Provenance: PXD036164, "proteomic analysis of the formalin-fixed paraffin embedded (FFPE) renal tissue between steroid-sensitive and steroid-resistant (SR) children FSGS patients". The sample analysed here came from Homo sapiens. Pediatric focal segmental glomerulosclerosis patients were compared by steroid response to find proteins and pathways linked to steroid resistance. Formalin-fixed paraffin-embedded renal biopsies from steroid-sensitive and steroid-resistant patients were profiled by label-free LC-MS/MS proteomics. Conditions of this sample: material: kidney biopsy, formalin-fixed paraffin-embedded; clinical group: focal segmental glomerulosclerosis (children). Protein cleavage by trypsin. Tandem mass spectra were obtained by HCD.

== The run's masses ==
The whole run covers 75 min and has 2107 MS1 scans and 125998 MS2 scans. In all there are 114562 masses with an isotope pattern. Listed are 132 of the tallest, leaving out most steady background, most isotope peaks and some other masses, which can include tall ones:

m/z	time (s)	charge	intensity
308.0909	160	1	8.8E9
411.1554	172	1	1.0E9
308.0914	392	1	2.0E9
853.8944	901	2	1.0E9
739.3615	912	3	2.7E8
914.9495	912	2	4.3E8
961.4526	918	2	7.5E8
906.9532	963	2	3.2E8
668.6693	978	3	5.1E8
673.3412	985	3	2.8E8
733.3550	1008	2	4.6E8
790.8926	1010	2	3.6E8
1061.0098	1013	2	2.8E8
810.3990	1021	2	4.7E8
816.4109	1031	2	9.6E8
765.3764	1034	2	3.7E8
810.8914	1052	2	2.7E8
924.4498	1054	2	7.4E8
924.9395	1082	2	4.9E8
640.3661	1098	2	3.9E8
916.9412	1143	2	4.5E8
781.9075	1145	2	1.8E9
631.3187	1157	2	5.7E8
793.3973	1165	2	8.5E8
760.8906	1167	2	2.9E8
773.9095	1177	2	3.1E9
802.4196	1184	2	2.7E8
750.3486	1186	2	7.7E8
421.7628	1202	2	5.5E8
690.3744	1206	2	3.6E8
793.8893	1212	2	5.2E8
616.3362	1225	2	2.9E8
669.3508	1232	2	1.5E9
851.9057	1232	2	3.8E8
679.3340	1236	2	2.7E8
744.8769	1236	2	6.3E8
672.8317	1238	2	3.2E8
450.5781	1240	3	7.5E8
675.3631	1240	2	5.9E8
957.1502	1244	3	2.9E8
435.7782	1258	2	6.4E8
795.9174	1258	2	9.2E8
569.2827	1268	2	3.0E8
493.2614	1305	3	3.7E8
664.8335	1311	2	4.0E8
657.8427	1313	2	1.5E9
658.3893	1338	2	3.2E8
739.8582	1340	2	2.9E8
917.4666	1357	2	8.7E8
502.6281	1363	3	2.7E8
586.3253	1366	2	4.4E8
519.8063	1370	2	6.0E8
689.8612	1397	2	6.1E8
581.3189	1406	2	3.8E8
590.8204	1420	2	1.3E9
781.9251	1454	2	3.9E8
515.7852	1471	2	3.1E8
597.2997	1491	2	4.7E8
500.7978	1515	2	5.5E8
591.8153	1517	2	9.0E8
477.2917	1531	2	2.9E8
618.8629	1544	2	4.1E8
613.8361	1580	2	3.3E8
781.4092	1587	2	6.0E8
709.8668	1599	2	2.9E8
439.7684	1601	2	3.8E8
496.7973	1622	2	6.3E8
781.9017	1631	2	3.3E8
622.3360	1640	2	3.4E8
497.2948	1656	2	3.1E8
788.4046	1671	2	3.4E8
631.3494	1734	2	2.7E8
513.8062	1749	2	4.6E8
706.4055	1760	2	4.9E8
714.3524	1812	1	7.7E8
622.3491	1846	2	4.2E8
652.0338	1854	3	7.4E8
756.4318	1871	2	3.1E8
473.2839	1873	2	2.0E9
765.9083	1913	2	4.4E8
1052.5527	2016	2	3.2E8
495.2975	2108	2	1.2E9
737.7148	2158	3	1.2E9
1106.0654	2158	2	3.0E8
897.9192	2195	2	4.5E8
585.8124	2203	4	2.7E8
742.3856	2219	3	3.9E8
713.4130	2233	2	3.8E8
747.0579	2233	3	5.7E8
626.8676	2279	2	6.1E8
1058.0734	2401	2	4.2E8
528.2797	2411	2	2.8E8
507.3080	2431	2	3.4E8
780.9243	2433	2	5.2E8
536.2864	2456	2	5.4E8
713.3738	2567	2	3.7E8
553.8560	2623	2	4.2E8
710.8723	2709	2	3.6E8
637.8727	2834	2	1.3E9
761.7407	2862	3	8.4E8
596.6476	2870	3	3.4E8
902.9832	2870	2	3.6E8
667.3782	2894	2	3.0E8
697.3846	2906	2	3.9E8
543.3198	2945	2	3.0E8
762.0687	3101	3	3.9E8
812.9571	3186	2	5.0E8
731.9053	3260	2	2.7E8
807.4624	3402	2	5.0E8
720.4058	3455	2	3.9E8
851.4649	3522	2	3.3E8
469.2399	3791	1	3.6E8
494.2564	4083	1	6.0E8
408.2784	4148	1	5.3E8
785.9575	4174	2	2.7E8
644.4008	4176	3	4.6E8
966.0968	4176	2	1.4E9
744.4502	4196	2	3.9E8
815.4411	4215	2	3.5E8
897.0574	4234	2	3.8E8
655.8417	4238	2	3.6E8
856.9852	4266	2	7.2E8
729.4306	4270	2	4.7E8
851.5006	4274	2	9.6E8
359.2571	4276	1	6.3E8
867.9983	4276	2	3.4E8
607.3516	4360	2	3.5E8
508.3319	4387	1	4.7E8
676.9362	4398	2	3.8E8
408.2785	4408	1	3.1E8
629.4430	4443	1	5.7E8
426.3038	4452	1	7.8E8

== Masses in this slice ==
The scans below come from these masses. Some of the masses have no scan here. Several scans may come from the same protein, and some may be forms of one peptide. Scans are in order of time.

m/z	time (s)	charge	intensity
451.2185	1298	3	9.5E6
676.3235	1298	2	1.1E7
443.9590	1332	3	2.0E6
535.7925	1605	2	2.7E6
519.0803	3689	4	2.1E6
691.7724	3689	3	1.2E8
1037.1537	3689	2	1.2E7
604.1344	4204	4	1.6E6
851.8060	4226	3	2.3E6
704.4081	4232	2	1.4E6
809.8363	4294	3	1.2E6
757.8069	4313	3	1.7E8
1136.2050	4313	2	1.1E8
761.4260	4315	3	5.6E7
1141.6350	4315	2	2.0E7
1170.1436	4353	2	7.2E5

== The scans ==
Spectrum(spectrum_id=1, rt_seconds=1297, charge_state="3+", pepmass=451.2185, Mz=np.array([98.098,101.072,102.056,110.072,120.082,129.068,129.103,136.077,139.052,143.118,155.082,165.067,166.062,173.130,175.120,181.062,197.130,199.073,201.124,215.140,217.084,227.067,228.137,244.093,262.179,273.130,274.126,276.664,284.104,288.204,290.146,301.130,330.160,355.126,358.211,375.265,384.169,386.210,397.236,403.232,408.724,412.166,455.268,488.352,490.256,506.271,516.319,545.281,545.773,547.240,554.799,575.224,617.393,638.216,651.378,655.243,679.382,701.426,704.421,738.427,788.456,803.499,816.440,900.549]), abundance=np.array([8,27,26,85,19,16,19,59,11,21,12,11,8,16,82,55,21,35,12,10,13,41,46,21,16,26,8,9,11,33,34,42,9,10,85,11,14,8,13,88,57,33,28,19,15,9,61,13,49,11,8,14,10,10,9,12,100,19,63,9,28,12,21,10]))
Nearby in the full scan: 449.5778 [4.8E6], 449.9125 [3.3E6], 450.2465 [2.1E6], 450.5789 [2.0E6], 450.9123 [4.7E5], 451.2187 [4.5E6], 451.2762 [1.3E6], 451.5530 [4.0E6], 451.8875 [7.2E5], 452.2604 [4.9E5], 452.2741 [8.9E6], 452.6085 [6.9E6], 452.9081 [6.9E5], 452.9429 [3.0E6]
Peak labels: 175.120 y1 | 290.146 y2 | 403.232 y3 | 516.319 y4 | 679.382 y5 | 816.440 y6 | 408.724 y6++ | 490.256 y7++ | 386.210 y3-NH3 | 545.281 y8-H2O++ | 545.773 y8-NH3++ | 227.067 b2-H2O | 355.126 b3-H2O | 102.056 a1 | 217.084 a2 | 244.093 DQ internal | 301.130 YH internal | 101.072 immonium Q | 110.072 immonium H | 136.077 immonium Y
Sequences that fit:
- EDQYHYLLDR, very high

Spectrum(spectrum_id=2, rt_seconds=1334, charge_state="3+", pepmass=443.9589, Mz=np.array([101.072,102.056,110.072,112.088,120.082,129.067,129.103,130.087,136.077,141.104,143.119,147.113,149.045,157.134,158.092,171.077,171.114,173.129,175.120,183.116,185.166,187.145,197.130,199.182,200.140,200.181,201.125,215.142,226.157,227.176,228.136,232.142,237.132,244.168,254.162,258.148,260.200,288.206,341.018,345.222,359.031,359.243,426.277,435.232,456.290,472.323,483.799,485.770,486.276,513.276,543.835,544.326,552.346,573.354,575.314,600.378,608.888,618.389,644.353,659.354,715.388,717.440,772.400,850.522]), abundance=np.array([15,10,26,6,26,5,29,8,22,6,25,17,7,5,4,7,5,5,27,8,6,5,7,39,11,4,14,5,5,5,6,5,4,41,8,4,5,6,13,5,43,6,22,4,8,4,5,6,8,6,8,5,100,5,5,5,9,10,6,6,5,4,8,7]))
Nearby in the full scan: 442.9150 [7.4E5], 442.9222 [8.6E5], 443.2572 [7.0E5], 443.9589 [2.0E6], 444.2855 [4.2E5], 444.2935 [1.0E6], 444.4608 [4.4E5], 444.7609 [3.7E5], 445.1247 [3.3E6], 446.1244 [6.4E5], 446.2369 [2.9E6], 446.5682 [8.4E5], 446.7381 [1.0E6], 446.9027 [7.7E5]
Peak labels: 175.120 y1 | 288.206 y2 | 359.243 y3 | 472.323 y4 | 600.378 y5 | 850.522 y7 | 552.346 y9++ | 608.888 y10++ | 227.176 b2 | 158.092 y1-NH3 | 543.835 y9-NH3++ | 199.182 a2 | 426.277 LQLA internal | 101.072 immonium Q | 110.072 immonium H | 112.088 immonium R-NH3
Sequences that fit:
- IIPRHLQLAIR, very high

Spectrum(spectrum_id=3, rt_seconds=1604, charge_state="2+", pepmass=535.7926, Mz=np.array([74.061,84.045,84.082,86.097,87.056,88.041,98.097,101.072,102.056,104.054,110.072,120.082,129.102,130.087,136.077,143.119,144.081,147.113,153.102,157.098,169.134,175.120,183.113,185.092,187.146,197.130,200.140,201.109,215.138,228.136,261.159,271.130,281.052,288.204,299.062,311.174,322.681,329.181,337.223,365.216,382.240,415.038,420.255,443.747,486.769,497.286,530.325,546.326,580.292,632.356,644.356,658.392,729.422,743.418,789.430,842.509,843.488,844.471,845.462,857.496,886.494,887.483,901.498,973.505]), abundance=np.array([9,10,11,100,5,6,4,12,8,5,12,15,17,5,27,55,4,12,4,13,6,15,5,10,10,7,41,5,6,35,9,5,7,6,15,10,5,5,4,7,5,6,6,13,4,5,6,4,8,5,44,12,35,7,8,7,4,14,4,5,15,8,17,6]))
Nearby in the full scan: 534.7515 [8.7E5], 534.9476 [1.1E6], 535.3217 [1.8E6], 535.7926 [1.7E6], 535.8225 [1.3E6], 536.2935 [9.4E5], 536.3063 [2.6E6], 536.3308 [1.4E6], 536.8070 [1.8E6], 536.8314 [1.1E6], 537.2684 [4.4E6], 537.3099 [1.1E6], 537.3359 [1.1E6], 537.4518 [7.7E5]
Peak labels: 175.120 y1 | 288.204 y2 | 530.325 y4 | 658.392 y5 | 789.430 y6 | 886.494 y7 | 443.747 y7++ | 973.505 y8 | 185.092 b2 | 157.098 a2 | 84.045 immonium E-H2O | 86.097 immonium L/I | 101.072 immonium Q | 102.056 immonium E | 104.054 immonium M
Sequences that fit:
- PSPMQLELR, high

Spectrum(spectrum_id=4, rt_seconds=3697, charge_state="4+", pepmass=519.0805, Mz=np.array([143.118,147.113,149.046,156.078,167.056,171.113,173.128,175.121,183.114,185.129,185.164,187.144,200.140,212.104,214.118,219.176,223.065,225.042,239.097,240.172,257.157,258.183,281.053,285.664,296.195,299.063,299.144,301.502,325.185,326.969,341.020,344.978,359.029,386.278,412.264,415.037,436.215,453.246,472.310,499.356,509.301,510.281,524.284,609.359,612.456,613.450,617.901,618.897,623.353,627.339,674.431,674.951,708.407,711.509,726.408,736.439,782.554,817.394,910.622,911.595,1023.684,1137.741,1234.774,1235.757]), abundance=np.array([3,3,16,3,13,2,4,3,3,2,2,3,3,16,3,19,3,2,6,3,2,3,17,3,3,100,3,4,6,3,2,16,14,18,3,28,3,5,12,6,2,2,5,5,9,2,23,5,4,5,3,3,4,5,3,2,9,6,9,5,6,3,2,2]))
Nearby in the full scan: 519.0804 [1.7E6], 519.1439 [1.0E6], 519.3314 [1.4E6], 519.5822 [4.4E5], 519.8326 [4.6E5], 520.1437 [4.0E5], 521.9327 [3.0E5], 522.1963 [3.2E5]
Peak labels: 147.113 y1 | 386.278 y3 | 499.356 y4 | 612.456 y5 | 711.509 y6 | 782.554 y7 | 910.622 y8 | 1023.684 y9 | 1137.741 y10 | 1234.774 y11 | 617.901 y11++ | 412.264 y11+++ | 674.431 y12++ | 627.339 b7 | 726.408 b8 | 185.129 y3-NH3++ | 183.114 b2-H2O | 296.195 b3-H2O | 708.407 b8-H2O | 173.128 a2 | 214.118 GGV internal | 325.185 LPN internal | 453.246 PNIQ internal
Sequences that fit:
- VTIAQGGVLPNIQAVLLPK[Methyl]K, high

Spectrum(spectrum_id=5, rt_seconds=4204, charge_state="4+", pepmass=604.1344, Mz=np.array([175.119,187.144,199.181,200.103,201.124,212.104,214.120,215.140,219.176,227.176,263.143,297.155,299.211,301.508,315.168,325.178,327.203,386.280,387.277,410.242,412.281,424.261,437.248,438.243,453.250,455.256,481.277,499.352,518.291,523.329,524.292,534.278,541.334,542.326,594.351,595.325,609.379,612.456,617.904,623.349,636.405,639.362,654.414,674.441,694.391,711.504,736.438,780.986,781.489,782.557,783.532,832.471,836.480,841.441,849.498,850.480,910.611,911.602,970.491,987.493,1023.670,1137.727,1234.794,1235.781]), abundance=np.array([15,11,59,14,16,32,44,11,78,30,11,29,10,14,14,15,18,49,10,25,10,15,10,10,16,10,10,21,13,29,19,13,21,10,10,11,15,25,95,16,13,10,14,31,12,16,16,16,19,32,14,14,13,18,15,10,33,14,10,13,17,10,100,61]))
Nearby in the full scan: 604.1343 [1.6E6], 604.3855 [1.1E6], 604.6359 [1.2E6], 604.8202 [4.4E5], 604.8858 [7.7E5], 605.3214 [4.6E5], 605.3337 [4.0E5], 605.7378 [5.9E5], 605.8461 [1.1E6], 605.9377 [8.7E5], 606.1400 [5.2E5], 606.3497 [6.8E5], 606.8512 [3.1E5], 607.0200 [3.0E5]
Compared with scan 4, the neutral mass is about 340.22 Da heavier. Recurring here: scan 4's y5, y6, y7, y8, y10, y11, y11++ and y12++.
Peak labels: 386.280 y3 | 499.352 y4 | 612.456 y5 | 711.504 y6 | 782.557 y7 | 910.611 y8 | 1137.727 y10 | 1234.794 y11 | 617.904 y11++ | 674.441 y12++ | 780.986 y15++ | 227.176 b2 | 541.334 b6 | 654.414 b7 | 609.379 y11-NH3++ | 523.329 b6-H2O | 636.405 b7-H2O | 836.480 b9-NH3 | 199.181 a2 | 187.144 TI-CO internal | 200.103 AQ internal | 201.124 VT internal | 212.104 PN internal | 214.120 GGV internal | 215.140 TI internal | 315.168 GGVT internal | 327.203 LGGV internal | 453.250 PNIQ internal | 623.349 PNIQAV internal | 781.489 y15++ isotope
Sequences that fit:
- LLGGVTIAQGGVLPNIQAVLLPK[Methyl]K, moderate
- LLGGVTIAQGGVLPNIQAVLLPKK[Methyl], very low

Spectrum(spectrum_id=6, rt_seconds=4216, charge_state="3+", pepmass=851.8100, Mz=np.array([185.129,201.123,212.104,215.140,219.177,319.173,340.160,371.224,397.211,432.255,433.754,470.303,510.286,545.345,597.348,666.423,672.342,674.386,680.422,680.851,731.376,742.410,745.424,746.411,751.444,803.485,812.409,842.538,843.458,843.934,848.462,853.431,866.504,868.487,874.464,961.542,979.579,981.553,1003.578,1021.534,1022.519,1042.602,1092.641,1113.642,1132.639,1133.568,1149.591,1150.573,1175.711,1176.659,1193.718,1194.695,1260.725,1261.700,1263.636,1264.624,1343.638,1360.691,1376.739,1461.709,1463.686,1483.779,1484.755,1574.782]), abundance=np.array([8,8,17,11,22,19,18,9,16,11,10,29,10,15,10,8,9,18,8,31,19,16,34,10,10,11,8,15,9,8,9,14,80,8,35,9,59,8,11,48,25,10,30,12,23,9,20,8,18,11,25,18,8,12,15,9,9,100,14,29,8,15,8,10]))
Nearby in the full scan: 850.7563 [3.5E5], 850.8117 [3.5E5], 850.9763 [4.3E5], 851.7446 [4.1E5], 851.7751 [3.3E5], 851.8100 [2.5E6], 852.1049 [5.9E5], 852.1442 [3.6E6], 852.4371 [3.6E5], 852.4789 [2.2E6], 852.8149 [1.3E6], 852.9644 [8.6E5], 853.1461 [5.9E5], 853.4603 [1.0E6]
Peak labels: 319.173 y3 | 432.255 y4 | 545.345 y5 | 674.386 y6 | 745.424 y7 | 874.464 y8 | 1021.534 y9 | 1149.591 y10 | 1263.636 y11 | 1360.691 y12 | 680.851 y12++ | 731.376 y13++ | 371.224 b3 | 470.303 b4 | 866.504 b8 | 433.754 b8++ | 979.579 b9 | 1193.718 b11 | 1343.638 y12-NH3 | 672.342 y12-NH3++ | 1132.639 y21-H2O++ | 1175.711 b11-H2O | 185.129 LA internal | 201.123 LS internal | 212.104 PN internal | 215.140 IT internal | 340.160 PNQ internal | 397.211 PLAD internal
Sequences that fit:
- EK[Methyl]VVPLADIITPNQFEAELLSGR, low
- E[Methyl]KVVPLADIITPNQFEAELLSGR, very low

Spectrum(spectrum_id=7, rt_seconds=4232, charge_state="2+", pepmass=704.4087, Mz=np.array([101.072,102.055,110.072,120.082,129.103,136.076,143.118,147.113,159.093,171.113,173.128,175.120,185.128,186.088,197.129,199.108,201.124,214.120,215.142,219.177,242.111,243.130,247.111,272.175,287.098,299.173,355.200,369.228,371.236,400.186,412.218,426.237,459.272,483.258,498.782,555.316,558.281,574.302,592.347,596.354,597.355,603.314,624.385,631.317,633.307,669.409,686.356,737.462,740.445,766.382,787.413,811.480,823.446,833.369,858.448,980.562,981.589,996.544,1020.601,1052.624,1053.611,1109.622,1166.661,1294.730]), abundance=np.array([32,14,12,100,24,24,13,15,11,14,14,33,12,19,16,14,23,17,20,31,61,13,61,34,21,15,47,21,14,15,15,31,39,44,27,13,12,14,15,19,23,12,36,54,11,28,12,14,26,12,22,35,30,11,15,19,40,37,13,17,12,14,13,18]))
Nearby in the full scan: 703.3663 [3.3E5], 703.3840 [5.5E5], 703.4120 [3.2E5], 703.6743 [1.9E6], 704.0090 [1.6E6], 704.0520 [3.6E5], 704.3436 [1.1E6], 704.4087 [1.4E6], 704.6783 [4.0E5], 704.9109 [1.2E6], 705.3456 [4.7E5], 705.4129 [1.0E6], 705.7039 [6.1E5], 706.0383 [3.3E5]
Peak labels: 175.120 y1 | 737.462 y6 | 369.228 y6++ | 981.589 y8 | 1109.622 y9 | 555.316 y9++ | 186.088 b2 | 299.173 b3 | 574.302 b5 | 101.072 a1 | 110.072 immonium H | 120.082 immonium F
Sequences that fit:
- [Carbamidomethyl]-AGLQFPVGRIHR, low

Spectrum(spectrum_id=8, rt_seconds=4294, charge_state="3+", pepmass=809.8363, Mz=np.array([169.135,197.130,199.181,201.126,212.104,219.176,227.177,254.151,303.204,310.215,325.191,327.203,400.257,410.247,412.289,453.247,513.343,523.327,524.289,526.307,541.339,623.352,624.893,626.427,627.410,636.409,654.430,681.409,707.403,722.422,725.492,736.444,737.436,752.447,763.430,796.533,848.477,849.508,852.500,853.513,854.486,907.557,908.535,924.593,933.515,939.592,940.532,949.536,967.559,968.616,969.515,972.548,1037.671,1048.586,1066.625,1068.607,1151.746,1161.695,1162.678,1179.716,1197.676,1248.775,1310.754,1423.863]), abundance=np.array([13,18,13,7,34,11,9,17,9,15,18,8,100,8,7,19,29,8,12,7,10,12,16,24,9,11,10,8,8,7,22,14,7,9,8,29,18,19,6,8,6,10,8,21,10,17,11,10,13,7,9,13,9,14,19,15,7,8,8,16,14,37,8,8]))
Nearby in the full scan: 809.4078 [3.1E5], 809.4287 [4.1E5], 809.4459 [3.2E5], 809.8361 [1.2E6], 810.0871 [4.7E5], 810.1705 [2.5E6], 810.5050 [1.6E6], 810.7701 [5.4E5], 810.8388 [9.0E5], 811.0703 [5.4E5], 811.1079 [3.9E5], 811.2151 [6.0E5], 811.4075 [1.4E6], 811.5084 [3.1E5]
Peak labels: 303.204 y2 | 400.257 y3 | 513.343 y4 | 626.427 y5 | 725.492 y6 | 796.533 y7 | 924.593 y8 | 1037.671 y9 | 1248.775 y11 | 624.893 y11++ | 227.177 b2 | 541.339 b6 | 654.430 b7 | 853.513 b9 | 967.559 b11 | 1066.625 b12 | 1179.716 b13 | 907.557 y8-NH3 | 523.327 b6-H2O | 636.409 b7-H2O | 1161.695 b13-H2O | 1162.678 b13-NH3 | 199.181 a2 | 201.126 VT internal | 212.104 PN internal | 254.151 PK[Formyl] internal | 310.215 VLP internal | 325.191 LPN internal | 327.203 LGGV internal | 453.247 PNIQ internal | 524.289 PNIQA internal | 623.352 PNIQAV internal
Sequences that fit:
- LLGGVTIAQGGVLPNIQAVLLPK[Formyl]K, high

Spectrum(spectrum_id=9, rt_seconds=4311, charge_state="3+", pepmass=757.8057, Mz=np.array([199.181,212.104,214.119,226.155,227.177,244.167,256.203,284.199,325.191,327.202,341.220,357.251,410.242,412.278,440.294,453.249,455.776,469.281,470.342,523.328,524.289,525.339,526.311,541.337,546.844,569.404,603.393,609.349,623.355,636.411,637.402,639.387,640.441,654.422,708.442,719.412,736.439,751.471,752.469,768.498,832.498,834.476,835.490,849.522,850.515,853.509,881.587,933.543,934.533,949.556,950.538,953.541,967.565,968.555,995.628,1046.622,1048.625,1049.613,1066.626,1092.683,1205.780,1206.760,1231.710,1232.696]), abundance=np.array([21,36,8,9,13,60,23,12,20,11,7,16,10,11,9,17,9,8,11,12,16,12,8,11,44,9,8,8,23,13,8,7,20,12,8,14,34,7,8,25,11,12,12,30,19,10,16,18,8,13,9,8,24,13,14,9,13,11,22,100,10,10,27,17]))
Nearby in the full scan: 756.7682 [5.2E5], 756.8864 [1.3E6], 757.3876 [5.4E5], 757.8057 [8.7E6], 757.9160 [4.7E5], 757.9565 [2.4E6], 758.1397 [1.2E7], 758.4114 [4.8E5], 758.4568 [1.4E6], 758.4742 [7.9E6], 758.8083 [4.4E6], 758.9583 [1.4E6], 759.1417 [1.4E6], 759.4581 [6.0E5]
Against scan 8, the neutral mass is about 156.09 Da lighter. Recurring here: that scan's b2, b6, b7, b9, b11 and b12. Moved by the same mass: that scan's y3 to 244.167 (y2 here), y4 to 357.251 (y3 here), y5 to 470.342 (y4 here), y6 to 569.404 (y5 here), y7 to 640.441 (y6 here).
Peak labels: 244.167 y2 | 357.251 y3 | 470.342 y4 | 569.404 y5 | 640.441 y6 | 768.498 y7 | 881.587 y8 | 995.628 y9 | 1092.683 y10 | 546.844 y10++ | 1205.780 y11 | 603.393 y11++ | 227.177 b2 | 284.199 b3 | 341.220 b4 | 440.294 b5 | 541.337 b6 | 654.422 b7 | 853.509 b9 | 967.565 b11 | 1066.626 b12 | 226.155 y2-H2O | 751.471 y7-NH3 | 523.328 b6-H2O | 636.411 b7-H2O | 949.556 b11-H2O | 950.538 b11-NH3 | 1048.625 b12-H2O | 1049.613 b12-NH3 | 199.181 a2 | 256.203 a3 | 212.104 PN internal | 214.119 GGV internal | 325.191 LPN internal | 327.202 LGGV internal | 453.249 PNIQ internal | 524.289 PNIQA internal | 623.355 PNIQAV internal
Sequences that fit:
- LLGGVTIAQGGVLPNIQAVLLPK, very high

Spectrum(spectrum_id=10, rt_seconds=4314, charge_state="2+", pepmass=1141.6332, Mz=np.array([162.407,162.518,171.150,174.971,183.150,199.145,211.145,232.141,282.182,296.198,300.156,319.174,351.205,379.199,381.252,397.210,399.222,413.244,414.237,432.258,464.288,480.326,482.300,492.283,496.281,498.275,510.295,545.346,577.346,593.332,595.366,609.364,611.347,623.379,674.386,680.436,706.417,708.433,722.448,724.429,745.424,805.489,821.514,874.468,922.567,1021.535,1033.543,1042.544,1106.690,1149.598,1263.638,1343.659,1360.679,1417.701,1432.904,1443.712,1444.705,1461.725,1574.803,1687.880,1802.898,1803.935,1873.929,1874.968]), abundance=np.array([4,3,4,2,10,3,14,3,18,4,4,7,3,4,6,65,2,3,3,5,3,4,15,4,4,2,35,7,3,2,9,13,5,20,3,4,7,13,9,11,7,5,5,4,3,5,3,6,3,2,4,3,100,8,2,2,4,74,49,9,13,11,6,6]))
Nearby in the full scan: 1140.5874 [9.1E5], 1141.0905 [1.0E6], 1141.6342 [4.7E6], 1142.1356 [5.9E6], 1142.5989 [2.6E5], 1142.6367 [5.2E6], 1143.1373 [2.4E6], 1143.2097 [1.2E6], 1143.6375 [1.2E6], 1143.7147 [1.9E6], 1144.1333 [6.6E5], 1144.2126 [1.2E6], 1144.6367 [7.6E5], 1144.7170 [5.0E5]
Peak labels: 232.141 y2 | 319.174 y3 | 432.258 y4 | 545.346 y5 | 674.386 y6 | 745.424 y7 | 874.468 y8 | 1021.535 y9 | 1149.598 y10 | 1263.638 y11 | 1360.679 y12 | 1461.725 y13 | 1574.803 y14 | 1042.544 y19++ | 199.145 b2 | 296.198 b3 | 480.326 b5 | 708.433 b7 | 821.514 b8 | 922.567 b9 | 1343.659 y12-NH3 | 1443.712 y13-H2O | 1444.705 y13-NH3 | 1033.543 y19-H2O++ | 171.150 a2 | 680.436 a7 | 183.150 PL-CO internal | 211.145 PL internal | 282.182 PLA internal | 300.156 LAD internal | 381.252 VPLA internal | 397.210 PLAD internal | 413.244 LADI internal | 510.295 PLADI internal | 623.379 PLADII internal
Sequences that fit:
- VVPLADIITPNQFEAELLSGR, very high

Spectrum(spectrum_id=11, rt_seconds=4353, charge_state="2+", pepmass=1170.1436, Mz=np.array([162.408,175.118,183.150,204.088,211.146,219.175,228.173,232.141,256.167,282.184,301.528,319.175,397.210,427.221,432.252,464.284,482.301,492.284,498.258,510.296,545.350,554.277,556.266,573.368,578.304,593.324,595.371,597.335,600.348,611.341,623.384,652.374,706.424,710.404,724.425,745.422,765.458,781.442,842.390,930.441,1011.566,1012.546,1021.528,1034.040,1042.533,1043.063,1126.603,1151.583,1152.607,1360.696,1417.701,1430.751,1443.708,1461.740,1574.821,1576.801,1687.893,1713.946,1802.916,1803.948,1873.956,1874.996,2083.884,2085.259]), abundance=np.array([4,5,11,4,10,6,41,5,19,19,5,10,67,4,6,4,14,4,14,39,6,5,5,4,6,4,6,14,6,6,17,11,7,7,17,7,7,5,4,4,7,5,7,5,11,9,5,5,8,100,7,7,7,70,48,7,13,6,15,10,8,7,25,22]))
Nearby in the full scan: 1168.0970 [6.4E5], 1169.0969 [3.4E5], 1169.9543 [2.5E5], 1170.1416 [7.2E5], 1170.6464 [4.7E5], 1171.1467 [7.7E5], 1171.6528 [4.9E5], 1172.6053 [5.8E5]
Compared with scan 10, the neutral mass is about 57.02 Da heavier. The peaks in common include that scan's y3, y4, y5, y7, y9, y12, y13 and y14. Shifted by that mass: that scan's b2 to 256.167, b7 to 765.458.
Peak labels: 175.118 y1 | 232.141 y2 | 319.175 y3 | 432.252 y4 | 545.350 y5 | 745.422 y7 | 1021.528 y9 | 1360.696 y12 | 1461.740 y13 | 1574.821 y14 | 1687.893 y15 | 1802.916 y16 | 1873.956 y17 | 256.167 b2 | 652.374 b6 | 765.458 b7 | 1443.708 y13-H2O | 1034.040 y19-NH3++ | 228.173 a2 | 183.150 PL-CO internal | 211.146 PL internal | 282.184 PLA internal | 397.210 PLAD internal | 510.296 PLADI internal
Sequences that fit:
- [Carbamidomethyl]-VVPLADIITPNQFEAELLSGR, low

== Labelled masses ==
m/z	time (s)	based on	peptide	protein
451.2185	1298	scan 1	EDQYHYLLDR	SERPINA5
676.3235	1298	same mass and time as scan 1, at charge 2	EDQYHYLLDR	SERPINA5
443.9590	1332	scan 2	IIPRHLQLAIR	H2AC1 (or a close relative)
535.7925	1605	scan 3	PSPMQLELR	PDXK
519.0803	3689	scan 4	VTIAQGGVLPNIQAVLLPK[Methyl]K	H2AC1 (or a close relative)
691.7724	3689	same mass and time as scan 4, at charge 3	VTIAQGGVLPNIQAVLLPK[Methyl]K	H2AC1 (or a close relative)
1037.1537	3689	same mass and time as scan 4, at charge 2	VTIAQGGVLPNIQAVLLPK[Methyl]K	H2AC1 (or a close relative)
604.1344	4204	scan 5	LLGGVTIAQGGVLPNIQAVLLPK[Methyl]K (site uncertain)	H2AC1 (or a close relative)
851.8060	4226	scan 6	EK[Methyl]VVPLADIITPNQFEAELLSGR (site uncertain)	PDXK
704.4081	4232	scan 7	[Carbamidomethyl]-AGLQFPVGRIHR (only a guess)	H2AC1 (or a close relative), if the peptide is right
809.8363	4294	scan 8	LLGGVTIAQGGVLPNIQAVLLPK[Formyl]K	H2AC1 (or a close relative)
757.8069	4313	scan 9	LLGGVTIAQGGVLPNIQAVLLPK	H2AC1 (or a close relative)
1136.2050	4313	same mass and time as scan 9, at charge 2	LLGGVTIAQGGVLPNIQAVLLPK	H2AC1 (or a close relative)
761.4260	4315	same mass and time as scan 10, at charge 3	VVPLADIITPNQFEAELLSGR	PDXK
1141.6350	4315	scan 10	VVPLADIITPNQFEAELLSGR	PDXK
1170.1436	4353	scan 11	[Carbamidomethyl]-VVPLADIITPNQFEAELLSGR (uncertain)	PDXK, if the peptide is right

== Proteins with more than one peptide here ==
- Scans 2, 4, 5, 8 and 9: 4 peptides of Histone H2A type 1-A (H2AC1, Q96QV6). These scans cover residues 79-89 and 97-120 of its 131 residues. Each could also come from a close relative. Scan 7 may belong here too.
- Scans 3, 6 and 10: 3 peptides of Pyridoxal kinase (PDXK, O00764). These scans cover residues 138-160 and 284-292 of its 312 residues. Scan 11 may belong here too.